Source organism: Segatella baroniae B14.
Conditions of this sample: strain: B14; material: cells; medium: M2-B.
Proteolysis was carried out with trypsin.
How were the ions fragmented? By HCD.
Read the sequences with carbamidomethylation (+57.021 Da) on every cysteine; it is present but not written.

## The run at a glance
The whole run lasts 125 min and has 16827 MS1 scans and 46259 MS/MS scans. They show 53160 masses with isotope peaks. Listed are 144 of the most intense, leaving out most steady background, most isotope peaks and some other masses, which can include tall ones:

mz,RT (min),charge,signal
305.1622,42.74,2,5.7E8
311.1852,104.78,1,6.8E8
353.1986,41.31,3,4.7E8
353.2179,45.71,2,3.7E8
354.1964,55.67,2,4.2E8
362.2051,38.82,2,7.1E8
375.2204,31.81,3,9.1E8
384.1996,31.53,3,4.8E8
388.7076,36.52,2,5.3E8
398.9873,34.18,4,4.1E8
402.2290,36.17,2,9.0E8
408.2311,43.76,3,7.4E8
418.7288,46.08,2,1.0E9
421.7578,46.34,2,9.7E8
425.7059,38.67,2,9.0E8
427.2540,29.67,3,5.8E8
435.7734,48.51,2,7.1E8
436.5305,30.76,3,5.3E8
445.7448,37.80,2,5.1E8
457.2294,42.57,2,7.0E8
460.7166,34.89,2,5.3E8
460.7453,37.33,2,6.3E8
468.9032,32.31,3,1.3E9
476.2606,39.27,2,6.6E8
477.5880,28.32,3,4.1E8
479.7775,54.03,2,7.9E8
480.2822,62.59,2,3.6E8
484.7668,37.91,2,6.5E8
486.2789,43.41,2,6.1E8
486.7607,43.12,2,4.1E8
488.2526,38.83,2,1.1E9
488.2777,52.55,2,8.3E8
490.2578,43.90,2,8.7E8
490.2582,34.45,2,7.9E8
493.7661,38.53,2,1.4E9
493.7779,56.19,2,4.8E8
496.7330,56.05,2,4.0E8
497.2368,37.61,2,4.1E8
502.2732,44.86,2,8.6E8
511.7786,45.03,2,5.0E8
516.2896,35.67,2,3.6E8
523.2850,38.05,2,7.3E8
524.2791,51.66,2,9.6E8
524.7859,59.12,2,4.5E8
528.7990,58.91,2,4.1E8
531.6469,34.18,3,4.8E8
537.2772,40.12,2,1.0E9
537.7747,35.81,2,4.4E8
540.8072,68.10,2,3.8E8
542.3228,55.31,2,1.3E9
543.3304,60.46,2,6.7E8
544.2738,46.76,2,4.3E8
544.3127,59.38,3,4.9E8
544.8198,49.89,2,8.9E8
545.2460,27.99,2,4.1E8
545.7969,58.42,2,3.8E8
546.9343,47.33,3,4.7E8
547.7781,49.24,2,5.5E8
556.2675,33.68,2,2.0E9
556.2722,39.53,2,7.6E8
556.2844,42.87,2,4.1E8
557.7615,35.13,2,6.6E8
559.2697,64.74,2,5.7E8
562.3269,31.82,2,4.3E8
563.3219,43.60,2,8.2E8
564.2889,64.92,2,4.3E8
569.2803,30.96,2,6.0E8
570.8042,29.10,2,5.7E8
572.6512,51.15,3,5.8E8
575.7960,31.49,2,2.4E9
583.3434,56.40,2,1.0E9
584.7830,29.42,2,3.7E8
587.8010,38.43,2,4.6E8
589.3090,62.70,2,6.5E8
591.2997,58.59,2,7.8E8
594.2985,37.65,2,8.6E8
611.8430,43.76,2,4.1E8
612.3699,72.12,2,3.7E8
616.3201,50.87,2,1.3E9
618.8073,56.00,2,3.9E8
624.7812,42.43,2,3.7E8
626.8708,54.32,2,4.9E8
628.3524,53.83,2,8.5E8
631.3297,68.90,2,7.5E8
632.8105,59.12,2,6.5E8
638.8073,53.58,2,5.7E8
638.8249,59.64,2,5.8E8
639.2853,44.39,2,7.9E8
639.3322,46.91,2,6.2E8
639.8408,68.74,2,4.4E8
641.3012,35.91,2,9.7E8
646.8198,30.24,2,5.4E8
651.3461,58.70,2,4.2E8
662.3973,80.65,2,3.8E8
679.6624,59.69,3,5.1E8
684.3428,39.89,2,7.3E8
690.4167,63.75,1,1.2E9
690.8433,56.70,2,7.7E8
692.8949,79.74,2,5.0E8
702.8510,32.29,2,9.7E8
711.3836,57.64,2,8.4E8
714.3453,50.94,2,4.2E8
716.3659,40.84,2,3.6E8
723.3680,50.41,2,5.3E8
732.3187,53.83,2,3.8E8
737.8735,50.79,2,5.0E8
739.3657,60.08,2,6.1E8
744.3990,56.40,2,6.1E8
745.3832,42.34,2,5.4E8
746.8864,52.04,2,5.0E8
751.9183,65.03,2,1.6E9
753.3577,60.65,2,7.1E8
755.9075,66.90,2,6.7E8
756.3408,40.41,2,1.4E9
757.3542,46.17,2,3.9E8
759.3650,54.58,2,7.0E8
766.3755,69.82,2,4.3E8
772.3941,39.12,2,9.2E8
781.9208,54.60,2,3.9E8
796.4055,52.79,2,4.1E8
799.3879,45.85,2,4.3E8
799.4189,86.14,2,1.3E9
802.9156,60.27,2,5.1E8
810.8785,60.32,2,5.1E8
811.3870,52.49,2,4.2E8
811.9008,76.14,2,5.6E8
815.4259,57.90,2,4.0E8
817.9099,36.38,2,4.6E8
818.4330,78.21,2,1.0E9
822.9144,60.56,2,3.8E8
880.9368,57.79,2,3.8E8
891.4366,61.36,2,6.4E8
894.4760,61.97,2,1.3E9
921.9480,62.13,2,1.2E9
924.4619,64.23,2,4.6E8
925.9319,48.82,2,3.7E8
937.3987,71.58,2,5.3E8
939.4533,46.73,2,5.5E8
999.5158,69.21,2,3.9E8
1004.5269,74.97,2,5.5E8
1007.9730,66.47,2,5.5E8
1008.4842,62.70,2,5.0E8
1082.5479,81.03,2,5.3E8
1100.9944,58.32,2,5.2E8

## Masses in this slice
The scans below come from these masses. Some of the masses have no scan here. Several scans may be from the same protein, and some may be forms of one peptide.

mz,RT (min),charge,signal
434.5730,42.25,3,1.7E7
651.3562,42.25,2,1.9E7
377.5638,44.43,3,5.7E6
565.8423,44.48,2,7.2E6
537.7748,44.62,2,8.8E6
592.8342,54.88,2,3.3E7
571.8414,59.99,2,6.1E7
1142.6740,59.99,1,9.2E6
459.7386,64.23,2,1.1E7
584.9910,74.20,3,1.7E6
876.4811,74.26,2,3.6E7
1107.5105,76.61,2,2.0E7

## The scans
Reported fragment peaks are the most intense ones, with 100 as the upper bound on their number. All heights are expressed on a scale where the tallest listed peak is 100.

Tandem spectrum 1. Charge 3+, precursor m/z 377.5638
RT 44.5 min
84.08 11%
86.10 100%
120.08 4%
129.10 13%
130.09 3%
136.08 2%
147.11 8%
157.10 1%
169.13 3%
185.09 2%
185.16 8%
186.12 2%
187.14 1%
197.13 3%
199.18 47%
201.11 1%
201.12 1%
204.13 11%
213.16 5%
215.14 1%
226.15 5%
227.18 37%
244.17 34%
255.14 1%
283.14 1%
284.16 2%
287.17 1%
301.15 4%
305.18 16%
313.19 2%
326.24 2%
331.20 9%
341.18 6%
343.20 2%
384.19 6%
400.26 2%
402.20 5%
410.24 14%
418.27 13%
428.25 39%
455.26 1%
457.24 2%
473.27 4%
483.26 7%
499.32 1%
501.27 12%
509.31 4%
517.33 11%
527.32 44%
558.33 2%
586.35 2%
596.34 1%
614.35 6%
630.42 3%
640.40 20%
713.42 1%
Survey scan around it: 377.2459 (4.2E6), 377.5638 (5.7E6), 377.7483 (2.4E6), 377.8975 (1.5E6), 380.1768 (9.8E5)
Peaks accounted for:
y1+	147.11
y2+	204.13
y3+	305.18
y4+	418.27
y5+	517.33
y6+	630.42
b2+	186.12
b3+	301.15
b4+	402.20
b5+	501.27
b6+	614.35
b7+	713.42
y1-H2O+	129.10
y1-NH3+	130.09
y3-H2O+	287.17
y4-H2O+	400.26
y4-NH3++	201.12
y5-H2O+	499.32
b3-H2O+	283.14
b4-H2O+	384.19
b5-H2O+	483.26
b6-H2O+	596.34
a5+	473.27
a6+	586.35
immonium K-NH3	84.08
immonium L/I	86.10
Putative peptide: KGDTVIVLTGK 0.99
Protein: Large ribosomal subunit protein uL24 (rplX, D8E050, Segatella baroniae)
Apparently also in the isolation window: ILVPSPK [z=2] - b2+ 227.18, y2+ 244.17, b3+ 326.24, y3+ 331.20, y4+ 428.25, y5+ 527.32, y6+ 640.40

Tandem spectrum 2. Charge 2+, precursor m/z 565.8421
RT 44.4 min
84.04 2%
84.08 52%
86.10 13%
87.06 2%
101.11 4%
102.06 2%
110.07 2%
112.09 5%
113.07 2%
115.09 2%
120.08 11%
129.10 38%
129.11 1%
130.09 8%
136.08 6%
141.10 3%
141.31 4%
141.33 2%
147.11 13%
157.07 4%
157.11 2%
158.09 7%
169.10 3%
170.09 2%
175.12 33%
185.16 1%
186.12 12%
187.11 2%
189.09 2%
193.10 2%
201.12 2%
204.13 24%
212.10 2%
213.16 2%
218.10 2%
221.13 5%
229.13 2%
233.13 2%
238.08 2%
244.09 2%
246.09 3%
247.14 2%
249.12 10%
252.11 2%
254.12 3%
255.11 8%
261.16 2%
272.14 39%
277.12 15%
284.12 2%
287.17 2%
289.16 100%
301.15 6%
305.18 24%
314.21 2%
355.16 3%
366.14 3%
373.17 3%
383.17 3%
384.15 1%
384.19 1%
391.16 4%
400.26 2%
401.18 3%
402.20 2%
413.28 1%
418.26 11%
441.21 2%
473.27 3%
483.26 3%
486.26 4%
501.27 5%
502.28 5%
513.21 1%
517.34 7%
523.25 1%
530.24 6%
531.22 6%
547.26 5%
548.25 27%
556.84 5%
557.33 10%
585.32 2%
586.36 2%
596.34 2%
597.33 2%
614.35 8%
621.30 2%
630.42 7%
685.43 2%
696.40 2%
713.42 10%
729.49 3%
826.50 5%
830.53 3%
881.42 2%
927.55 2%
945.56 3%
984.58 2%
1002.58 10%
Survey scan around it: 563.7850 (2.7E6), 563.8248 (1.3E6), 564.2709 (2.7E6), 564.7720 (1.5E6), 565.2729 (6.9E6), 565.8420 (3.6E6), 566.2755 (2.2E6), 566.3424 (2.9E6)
The same neutral mass as scan 1, at another charge and at about the same time. Recurring here: scan 1's b6+, b7+, y1+, y2+, y3+, y4+, y5+ and y6+.
Peaks accounted for:
y1+	147.11
y2+	204.13
y3+	305.18
y4+	418.26
y5+	517.34
y6+	630.42
y7+	729.49
y8+	830.53
y9+	945.56
y10+	1002.58
b2+	186.12
b3+	301.15
b4+	402.20
b5+	501.27
b6+	614.35
b7+	713.42
b8+	826.50
b9+	927.55
b10+	984.58
y1-H2O+	129.10
y1-NH3+	130.09
y2-NH3+	187.11
y3-H2O+	287.17
y4-H2O+	400.26
b2-NH3+	169.10
b3-NH3+	284.12
b4-H2O+	384.19
b5-H2O+	483.26
b6-H2O+	596.34
b7-NH3+	696.40
a1+	101.11
a5+	473.27
a6+	586.36
a7+	685.43
precursor-H2O++	556.84
precursor-NH3++	557.33
int. TVI	314.21
int. GDTV	373.17
int. TVIV	413.28
immonium K-NH3	84.08
immonium L/I	86.10
Putative peptide: KGDTVIVLTGK 0.99
Protein: Large ribosomal subunit protein uL24 (rplX, D8E050, Segatella baroniae)

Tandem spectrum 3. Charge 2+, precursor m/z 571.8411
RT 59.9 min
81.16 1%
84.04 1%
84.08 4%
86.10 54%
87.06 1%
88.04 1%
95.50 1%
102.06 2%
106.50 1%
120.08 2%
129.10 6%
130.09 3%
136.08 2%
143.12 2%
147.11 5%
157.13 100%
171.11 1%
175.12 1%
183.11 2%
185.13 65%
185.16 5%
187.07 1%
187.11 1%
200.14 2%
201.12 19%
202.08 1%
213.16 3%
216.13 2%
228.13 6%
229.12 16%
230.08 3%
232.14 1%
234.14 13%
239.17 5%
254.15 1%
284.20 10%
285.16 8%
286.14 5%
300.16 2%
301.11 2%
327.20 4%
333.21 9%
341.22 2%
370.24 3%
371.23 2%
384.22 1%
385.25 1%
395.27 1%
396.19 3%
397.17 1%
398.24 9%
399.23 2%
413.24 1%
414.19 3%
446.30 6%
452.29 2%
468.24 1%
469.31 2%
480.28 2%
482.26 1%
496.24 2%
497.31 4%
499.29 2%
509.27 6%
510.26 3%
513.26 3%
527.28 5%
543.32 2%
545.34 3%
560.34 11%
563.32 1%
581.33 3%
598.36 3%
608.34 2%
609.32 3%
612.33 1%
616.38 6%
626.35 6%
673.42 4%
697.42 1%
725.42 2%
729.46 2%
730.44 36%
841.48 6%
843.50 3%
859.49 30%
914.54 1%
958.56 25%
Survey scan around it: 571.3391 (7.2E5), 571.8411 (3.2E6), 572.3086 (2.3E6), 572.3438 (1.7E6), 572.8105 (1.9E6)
Peaks accounted for:
y1+	147.11
y2+	234.14
y3+	333.21
y4+	446.30
y5+	560.34
y6+	673.42
y7+	730.44
y8+	859.49
y9+	958.56
b2+	185.13
b3+	284.20
b4+	413.24
y1-H2O+	129.10
y1-NH3+	130.09
y2-H2O+	216.13
y5-NH3+	543.32
y8-H2O+	841.48
a2+	157.13
a4+	385.25
int. GI-CO	143.12
int. GI	171.11
int. IV-CO	185.16
int. EG	187.07
int. VS	187.11
int. IN-CO	200.14
int. VE-CO	201.12
int. IV	213.16
int. IN	228.13
int. VE	229.12
int. GIN	285.16
int. VEG	286.14
int. EGI	300.16
int. NLV	327.20
int. INL	341.22
int. GINL	398.24
immonium E-H2O	84.04
immonium K-NH3	84.08
immonium L/I	86.10
immonium N	87.06
immonium E	102.06
Putative peptide: AIVEGINLVSK 0.99
Protein: Large ribosomal subunit protein uL24 (rplX, D8E050, Segatella baroniae)
Apparently also in the isolation window: NDANIASIIGR [z=2] - y1+ 175.12, b2+ 230.08, y2+ 232.14, b3+ 301.11, y5+ 545.34, y6+ 616.38, y7+ 729.46, y8+ 843.50, y9+ 914.54

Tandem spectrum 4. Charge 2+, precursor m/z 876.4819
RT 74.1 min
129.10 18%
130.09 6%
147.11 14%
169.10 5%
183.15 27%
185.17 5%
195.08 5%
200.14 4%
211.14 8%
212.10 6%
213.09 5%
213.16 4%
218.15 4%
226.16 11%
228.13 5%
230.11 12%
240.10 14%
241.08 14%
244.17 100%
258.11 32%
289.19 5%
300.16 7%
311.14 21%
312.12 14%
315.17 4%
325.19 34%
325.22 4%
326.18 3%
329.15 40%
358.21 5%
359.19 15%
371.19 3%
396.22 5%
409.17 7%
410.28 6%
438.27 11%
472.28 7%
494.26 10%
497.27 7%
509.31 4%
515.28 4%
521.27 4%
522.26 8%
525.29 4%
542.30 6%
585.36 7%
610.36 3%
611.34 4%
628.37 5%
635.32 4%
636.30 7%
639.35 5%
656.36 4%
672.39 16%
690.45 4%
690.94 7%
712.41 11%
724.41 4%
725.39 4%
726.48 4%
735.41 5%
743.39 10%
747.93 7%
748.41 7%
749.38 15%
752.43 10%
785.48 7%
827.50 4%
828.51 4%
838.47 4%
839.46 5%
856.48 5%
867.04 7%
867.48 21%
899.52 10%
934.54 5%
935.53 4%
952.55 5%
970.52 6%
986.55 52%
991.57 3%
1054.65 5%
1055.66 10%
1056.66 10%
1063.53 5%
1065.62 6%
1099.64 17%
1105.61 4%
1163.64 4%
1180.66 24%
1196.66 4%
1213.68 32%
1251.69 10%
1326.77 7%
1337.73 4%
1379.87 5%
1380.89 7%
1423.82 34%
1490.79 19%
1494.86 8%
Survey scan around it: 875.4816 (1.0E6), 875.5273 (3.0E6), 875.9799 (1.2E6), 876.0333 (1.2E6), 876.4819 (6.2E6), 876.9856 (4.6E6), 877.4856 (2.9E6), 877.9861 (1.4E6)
Peaks accounted for:
y1+	147.11
y2+	244.17
y3+	359.19
y4+	472.28
y5+	585.36
y6+	672.39
y7+	785.48
y8+	899.52
y9+	986.55
y10+	1099.64
y11+	1213.68
y12+	1326.77
y13+	1423.82
y13++	712.41
y14+	1494.86
y14++	747.93
b2+	258.11
b3+	329.15
y1-H2O+	129.10
y1-NH3+	130.09
y2-H2O+	226.16
y11-NH3+	1196.66
b2-H2O+	240.10
b2-NH3+	241.08
b3-H2O+	311.14
b3-NH3+	312.12
b4-NH3+	409.17
b5-H2O+	521.27
b5-NH3+	522.26
b6-H2O+	635.32
b6-NH3+	636.30
b7-NH3+	749.38
b14-H2O+	1490.79
a2+	230.11
precursor-H2O++	867.48
int. AP	169.10
int. PI-CO	183.15
int. IN-CO	200.14
int. PI	211.14
int. DP	213.09
int. IN	228.13
int. NIS	315.17
int. PIN	325.19
int. PINI	438.27
int. PINISN	639.35
Putative peptide: QEAPINISNLSLIDPK 0.99
Protein: Large ribosomal subunit protein uL24 (rplX, D8E050, Segatella baroniae)
Apparently also in the isolation window: EGIAPVKPILTELVAAK [z=2] - y2+ 218.15, y3+ 289.19, b3+ 300.16, b4+ 371.19, y10+ 1054.65

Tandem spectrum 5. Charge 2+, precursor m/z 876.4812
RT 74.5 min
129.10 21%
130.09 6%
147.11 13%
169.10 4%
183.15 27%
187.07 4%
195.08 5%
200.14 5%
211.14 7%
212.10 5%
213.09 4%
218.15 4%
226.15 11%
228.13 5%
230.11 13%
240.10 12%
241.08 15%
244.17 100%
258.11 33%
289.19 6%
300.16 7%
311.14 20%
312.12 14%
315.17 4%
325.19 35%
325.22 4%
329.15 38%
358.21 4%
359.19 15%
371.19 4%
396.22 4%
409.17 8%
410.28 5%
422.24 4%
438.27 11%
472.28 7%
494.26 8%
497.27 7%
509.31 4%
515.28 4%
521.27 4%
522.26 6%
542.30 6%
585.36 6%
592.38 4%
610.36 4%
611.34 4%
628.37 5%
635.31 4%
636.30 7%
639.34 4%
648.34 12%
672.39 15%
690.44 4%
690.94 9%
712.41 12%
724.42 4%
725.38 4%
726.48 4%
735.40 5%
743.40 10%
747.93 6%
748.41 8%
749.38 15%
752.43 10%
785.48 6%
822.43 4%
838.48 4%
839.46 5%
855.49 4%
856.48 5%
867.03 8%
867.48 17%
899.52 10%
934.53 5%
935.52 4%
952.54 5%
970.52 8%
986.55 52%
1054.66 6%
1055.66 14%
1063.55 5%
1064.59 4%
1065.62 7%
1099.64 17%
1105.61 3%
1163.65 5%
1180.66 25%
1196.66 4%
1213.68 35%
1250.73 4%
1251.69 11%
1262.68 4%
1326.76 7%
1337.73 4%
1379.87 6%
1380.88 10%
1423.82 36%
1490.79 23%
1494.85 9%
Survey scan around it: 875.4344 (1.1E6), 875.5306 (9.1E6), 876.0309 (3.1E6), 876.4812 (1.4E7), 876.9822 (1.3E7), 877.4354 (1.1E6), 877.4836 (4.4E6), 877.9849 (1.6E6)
The same precursor as scan 4 and at about the same time. Recurring here: that scan's y9+, y10+, y11+, y12+, y13+, y13++, y14+ and y14++.
Peaks accounted for:
y1+	147.11
y2+	244.17
y3+	359.19
y4+	472.28
y5+	585.36
y6+	672.39
y7+	785.48
y8+	899.52
y9+	986.55
y10+	1099.64
y11+	1213.68
y12+	1326.76
y13+	1423.82
y13++	712.41
y14+	1494.85
y14++	747.93
b2+	258.11
b3+	329.15
y1-H2O+	129.10
y1-NH3+	130.09
y2-H2O+	226.15
y11-NH3+	1196.66
b2-H2O+	240.10
b2-NH3+	241.08
b3-H2O+	311.14
b3-NH3+	312.12
b4-NH3+	409.17
b5-H2O+	521.27
b5-NH3+	522.26
b6-H2O+	635.31
b6-NH3+	636.30
b7-NH3+	749.38
b10-NH3+	1063.55
b12-H2O+	1262.68
b14-H2O+	1490.79
a2+	230.11
precursor-H2O++	867.48
int. AP	169.10
int. PI-CO	183.15
int. IN-CO	200.14
int. PI	211.14
int. DP	213.09
int. IN	228.13
int. NIS	315.17
int. PIN	325.19
int. PINI	438.27
int. PINISN	639.34
Putative peptide: QEAPINISNLSLIDPK 0.99
Protein: Large ribosomal subunit protein uL24 (rplX, D8E050, Segatella baroniae)
Apparently also in the isolation window: EGIAPVKPILTELVAAK [z=2] - b2+ 187.07, y2+ 218.15, y3+ 289.19, b3+ 300.16, b4+ 371.19, y10+ 1054.66

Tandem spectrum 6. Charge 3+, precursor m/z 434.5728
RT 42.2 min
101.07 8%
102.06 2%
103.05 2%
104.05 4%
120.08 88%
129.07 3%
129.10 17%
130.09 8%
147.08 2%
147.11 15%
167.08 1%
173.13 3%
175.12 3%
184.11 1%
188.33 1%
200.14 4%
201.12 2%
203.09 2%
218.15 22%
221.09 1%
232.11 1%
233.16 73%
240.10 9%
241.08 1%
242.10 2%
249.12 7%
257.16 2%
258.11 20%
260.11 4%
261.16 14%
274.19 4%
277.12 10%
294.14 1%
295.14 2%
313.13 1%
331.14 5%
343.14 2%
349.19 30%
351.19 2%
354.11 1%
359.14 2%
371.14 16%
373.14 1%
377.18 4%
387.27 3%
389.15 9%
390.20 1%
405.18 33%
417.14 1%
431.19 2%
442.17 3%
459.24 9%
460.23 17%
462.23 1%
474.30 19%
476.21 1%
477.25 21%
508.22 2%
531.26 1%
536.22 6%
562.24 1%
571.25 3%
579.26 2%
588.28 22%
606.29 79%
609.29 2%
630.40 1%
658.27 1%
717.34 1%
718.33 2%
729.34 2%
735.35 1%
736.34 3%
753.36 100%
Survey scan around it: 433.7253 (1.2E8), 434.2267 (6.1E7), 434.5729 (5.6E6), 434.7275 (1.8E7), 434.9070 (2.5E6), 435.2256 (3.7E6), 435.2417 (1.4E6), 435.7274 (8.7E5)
Peaks accounted for:
y1+	175.12
y2+	274.19
y3+	387.27
y4+	474.30
y6+	630.40
b7+	729.34
y2-NH3+	257.16
immonium E	102.06
Putative peptide: VKAEEDGVSLVR 0.90
Protein: Uncharacterized protein (PBR_1468, D8DTI4, Segatella baroniae)
Apparently also in the isolation window: IFEQMAK [z=2] - y1+ 147.11, y2+ 218.15, b2+ 261.16, y3+ 349.19, b3+ 390.20, y4+ 477.25, y5+ 606.29, y6+ 753.36

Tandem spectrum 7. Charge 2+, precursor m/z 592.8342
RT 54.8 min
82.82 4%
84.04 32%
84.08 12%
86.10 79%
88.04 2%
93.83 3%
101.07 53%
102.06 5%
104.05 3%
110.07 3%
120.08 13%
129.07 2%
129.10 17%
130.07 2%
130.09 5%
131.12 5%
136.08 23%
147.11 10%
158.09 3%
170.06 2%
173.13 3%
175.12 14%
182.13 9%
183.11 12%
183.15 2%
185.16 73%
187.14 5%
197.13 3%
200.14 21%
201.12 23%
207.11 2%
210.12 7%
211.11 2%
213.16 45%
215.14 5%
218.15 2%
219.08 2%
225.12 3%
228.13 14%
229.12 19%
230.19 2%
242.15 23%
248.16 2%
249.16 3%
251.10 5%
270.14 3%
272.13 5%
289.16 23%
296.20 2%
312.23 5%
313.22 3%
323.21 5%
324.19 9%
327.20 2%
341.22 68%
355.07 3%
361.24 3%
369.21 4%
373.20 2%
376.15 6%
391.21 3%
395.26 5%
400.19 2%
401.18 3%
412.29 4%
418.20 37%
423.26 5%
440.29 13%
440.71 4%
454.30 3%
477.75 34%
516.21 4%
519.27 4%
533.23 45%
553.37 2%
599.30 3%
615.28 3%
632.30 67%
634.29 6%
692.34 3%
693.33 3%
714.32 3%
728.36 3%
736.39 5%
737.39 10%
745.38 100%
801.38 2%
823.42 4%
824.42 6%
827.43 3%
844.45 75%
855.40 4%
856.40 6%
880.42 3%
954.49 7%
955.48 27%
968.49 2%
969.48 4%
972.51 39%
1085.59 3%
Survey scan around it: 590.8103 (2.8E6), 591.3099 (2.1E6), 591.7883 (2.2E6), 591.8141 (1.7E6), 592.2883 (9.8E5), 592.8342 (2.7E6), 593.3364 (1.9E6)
Peaks accounted for:
y1+	175.12
y2+	289.16
y3+	418.20
y4+	533.23
y5+	632.30
y6+	745.38
y6++	373.20
y7+	844.45
y8+	972.51
y9+	1085.59
b2+	213.16
b3+	341.22
b4+	440.29
b5+	553.37
y1-NH3+	158.09
y2-NH3+	272.13
y3-H2O+	400.19
y3-NH3+	401.18
y4-NH3+	516.21
y5-NH3+	615.28
y6-NH3+	728.36
y7-NH3+	827.43
y8-NH3+	955.48
y8-H2O++	477.75
b3-H2O+	323.21
b3-NH3+	324.19
b4-NH3+	423.26
a2+	185.16
a3+	313.22
a4+	412.29
int. QV-CO	200.14
int. QV	228.13
int. LQ	242.15
int. VLV	312.23
int. LQVL	454.30
immonium E-H2O	84.04
immonium L/I	86.10
immonium D	88.04
immonium Q	101.07
immonium E	102.06
Putative peptide: VLQVLVDENR 0.99
Protein: Large ribosomal subunit protein uL24 (rplX, D8E050, Segatella baroniae)

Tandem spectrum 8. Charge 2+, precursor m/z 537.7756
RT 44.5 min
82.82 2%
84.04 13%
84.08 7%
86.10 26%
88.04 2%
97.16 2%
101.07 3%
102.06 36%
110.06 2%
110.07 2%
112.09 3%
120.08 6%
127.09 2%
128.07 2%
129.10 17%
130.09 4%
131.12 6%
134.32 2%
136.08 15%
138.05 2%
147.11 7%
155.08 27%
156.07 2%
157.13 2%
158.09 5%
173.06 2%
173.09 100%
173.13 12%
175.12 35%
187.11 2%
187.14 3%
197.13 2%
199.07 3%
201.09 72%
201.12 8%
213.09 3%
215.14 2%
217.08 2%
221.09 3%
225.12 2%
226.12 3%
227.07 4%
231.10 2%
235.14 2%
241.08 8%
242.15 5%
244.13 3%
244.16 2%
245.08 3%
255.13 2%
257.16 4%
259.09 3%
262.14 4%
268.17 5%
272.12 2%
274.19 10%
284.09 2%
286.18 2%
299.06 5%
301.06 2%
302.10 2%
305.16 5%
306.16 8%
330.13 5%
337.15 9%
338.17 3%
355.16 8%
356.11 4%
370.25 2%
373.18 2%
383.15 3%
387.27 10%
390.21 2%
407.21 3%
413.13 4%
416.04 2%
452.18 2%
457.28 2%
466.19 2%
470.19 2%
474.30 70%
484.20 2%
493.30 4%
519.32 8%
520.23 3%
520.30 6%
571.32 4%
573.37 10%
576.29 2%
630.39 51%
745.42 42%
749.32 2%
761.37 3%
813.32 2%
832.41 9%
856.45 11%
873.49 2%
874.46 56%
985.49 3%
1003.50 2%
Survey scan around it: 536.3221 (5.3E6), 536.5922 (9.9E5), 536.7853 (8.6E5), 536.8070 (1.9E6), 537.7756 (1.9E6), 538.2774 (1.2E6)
Against scan 6, the neutral mass is about 227.16 Da lighter. The peaks in common include scan 6's y1+, y2+, y3+, y4+ and y6+.
Peaks accounted for:
y1+	175.12
y2+	274.19
y3+	387.27
y4+	474.30
y5+	573.37
y6+	630.39
y7+	745.42
y8+	874.46
y9+	1003.50
b2+	201.09
b3+	330.13
y1-NH3+	158.09
y2-NH3+	257.16
y3-NH3+	370.25
y4-NH3+	457.28
y8-H2O+	856.45
y9-H2O+	985.49
a2+	173.09
int. DG	173.06
int. VS	187.11
int. ED-CO	217.08
int. GVS-H2O	226.12
int. ED-H2O	227.07
int. EE-CO	231.10
int. EE-H2O	241.08
int. GVS	244.13
int. ED	245.08
int. EE	259.09
int. DGV	272.12
int. EDG-H2O	284.09
int. EDG	302.10
immonium E-H2O	84.04
immonium L/I	86.10
immonium D	88.04
immonium E	102.06
immonium R-NH3	112.09
Putative peptide: AEEDGVSLVR 0.99
Protein: Uncharacterized protein (PBR_1468, D8DTI4, Segatella baroniae)

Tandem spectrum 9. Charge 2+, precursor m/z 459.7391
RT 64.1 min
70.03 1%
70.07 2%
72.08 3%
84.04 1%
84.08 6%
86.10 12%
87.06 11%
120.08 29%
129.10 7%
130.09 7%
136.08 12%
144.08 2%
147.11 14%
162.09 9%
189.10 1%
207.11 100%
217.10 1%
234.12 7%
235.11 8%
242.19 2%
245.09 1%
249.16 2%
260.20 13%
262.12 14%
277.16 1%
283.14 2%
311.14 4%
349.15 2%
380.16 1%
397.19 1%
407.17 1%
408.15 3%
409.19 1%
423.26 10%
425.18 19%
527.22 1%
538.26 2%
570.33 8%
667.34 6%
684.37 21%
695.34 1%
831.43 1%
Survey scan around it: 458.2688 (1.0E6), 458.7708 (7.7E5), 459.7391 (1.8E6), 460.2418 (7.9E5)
Peaks accounted for:
y1+	147.11
y2+	260.20
y3+	423.26
y4+	570.33
y5+	684.37
y6+	831.43
b2+	235.11
b3+	349.15
y1-H2O+	129.10
y1-NH3+	130.09
y2-H2O+	242.19
y4-NH3++	277.16
y5-NH3+	667.34
b2-H2O+	217.10
a2+	207.11
int. FN-CO	234.12
int. FN	262.12
int. FY-CO	283.14
int. FY	311.14
int. NFY	425.18
int. NFYL	538.26
immonium K-NH3	84.08
immonium L/I	86.10
immonium N	87.06
immonium F	120.08
immonium Y	136.08
Putative peptide: SFNFYLK 0.99
Protein: Uncharacterized protein (PBR_1468, D8DTI4, Segatella baroniae)

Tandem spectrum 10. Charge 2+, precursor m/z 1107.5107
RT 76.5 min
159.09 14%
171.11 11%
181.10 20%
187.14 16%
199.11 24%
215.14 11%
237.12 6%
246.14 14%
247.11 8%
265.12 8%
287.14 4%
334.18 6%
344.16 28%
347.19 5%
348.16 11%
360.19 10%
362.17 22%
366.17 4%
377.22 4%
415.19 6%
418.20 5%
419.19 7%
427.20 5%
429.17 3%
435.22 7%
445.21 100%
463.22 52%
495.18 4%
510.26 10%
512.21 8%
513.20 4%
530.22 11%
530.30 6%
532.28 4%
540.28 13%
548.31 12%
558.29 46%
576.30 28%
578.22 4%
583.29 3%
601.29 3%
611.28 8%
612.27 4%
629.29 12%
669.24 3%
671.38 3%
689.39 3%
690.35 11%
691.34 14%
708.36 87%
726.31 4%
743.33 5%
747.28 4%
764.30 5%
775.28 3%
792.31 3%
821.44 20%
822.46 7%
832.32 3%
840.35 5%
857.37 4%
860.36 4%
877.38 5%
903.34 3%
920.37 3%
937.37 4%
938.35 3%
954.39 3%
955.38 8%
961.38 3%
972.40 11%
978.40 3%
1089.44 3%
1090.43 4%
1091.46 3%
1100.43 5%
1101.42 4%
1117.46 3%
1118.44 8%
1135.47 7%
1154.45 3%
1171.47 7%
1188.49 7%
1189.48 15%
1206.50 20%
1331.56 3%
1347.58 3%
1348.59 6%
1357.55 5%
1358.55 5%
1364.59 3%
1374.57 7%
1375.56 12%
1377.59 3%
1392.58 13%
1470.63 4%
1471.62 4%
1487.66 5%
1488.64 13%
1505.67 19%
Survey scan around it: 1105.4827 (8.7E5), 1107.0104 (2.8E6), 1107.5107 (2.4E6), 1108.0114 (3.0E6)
Peaks accounted for: none made
Putative peptide: unknown

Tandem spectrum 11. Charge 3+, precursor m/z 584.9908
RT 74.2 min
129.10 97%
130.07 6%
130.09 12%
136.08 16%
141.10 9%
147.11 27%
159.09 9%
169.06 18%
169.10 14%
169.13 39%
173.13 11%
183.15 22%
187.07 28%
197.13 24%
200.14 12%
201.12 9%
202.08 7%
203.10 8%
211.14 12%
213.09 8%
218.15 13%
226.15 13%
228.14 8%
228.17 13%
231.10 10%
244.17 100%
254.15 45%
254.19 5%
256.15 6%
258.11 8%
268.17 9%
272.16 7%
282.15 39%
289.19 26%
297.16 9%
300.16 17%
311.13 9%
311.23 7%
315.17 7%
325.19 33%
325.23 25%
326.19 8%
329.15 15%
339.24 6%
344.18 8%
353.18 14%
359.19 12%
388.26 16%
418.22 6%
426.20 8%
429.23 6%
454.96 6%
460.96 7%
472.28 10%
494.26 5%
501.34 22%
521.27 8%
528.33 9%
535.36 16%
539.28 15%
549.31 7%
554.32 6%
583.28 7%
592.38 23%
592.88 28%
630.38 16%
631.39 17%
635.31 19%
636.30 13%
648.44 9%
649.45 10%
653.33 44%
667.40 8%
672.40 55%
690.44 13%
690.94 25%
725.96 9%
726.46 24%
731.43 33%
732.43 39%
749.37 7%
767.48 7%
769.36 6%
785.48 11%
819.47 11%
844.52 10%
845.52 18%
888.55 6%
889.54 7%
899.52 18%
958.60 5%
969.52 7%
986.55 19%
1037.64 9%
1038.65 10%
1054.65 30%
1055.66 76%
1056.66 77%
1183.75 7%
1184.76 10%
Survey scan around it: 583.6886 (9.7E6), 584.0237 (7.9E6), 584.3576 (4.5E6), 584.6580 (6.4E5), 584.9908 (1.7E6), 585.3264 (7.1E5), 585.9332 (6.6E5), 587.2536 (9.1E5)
Peaks accounted for:
y1+	147.11
y2+	244.17
y3+	359.19
y4+	472.28
y6+	672.40
y7+	785.48
y8+	899.52
y9+	986.55
b2+	258.11
b3+	329.15
b4+	426.20
b5+	539.28
b6+	653.33
y1-H2O+	129.10
y1-NH3+	130.09
y2-H2O+	226.15
y9-NH3+	969.52
b3-H2O+	311.13
b5-H2O+	521.27
b6-H2O+	635.31
b6-NH3+	636.30
int. NIS-H2O	297.16
int. NIS	315.17
int. PIN	325.19
int. SLID	429.23
Putative peptide: QEAPINISNLSLIDPK as its M+1 isotope 0.99
Protein: Large ribosomal subunit protein uL24 (rplX, D8E050, Segatella baroniae)

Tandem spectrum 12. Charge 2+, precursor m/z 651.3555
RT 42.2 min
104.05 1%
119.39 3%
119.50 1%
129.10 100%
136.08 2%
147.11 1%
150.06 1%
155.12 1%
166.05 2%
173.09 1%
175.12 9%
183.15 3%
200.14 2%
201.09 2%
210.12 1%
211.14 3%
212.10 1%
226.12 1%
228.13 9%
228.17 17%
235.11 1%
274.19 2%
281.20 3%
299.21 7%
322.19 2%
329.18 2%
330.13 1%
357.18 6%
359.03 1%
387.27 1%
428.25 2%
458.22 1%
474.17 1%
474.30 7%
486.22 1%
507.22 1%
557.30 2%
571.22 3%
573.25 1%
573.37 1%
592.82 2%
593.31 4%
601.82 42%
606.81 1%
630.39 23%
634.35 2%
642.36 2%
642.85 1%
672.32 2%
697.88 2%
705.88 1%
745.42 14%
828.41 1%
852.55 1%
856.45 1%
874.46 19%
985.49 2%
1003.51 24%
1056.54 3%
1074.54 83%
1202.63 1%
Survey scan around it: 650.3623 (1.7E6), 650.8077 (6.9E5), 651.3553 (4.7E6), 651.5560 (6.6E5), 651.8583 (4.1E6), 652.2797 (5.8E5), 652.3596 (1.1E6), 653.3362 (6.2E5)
Same neutral mass as scan 6, at another charge and at about the same time. Shared peaks include scan 6's y1+, y2+, y3+, y4+ and y6+.
Peaks accounted for:
y1+	175.12
y2+	274.19
y3+	387.27
y4+	474.30
y5+	573.37
y6+	630.39
y7+	745.42
y8+	874.46
y9+	1003.51
y10+	1074.54
y11+	1202.63
y11++	601.82
b2+	228.17
b3+	299.21
b4+	428.25
b5+	557.30
b6+	672.32
b8+	828.41
b9++	458.22
y8-H2O+	856.45
y9-H2O+	985.49
y10-H2O+	1056.54
y11-H2O++	592.82
y11-NH3++	593.31
b2-NH3+	211.14
b3-H2O+	281.20
precursor-H2O++	642.36
precursor-NH3++	642.85
int. AE-CO	173.09
int. KA	200.14
int. AE	201.09
int. KAE	329.18
int. AEE	330.13
Putative peptide: VKAEEDGVSLVR 0.99
Protein: Uncharacterized protein (PBR_1468, D8DTI4, Segatella baroniae)

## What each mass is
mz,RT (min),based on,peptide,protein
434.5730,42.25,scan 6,VKAEEDGVSLVR,Uncharacterized protein (D8DTI4)
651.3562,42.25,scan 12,VKAEEDGVSLVR,Uncharacterized protein (D8DTI4)
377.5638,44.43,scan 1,KGDTVIVLTGK,rplX
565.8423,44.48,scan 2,KGDTVIVLTGK,rplX
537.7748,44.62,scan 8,AEEDGVSLVR,Uncharacterized protein (D8DTI4)
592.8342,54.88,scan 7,VLQVLVDENR,rplX
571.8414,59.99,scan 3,AIVEGINLVSK,rplX
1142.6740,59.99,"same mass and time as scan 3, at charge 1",AIVEGINLVSK,rplX
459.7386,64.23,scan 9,SFNFYLK,Uncharacterized protein (D8DTI4)
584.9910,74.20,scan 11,QEAPINISNLSLIDPK as its M+1 isotope,rplX
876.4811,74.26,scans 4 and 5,QEAPINISNLSLIDPK,rplX
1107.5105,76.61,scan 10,unlabelled,-

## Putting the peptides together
- Scans 1, 2, 3, 4, 5, 7 and 11: 4 peptides of Large ribosomal subunit protein uL24 (rplX, D8E050, Segatella baroniae). These scans cover residues 8-18, 26-46 and 62-77 of its 105 residues.
- Scans 6, 8, 9 and 12: 3 peptides of Uncharacterized protein (PBR_1468, D8DTI4, Segatella baroniae). These scans cover residues 814-832 of its 832 residues.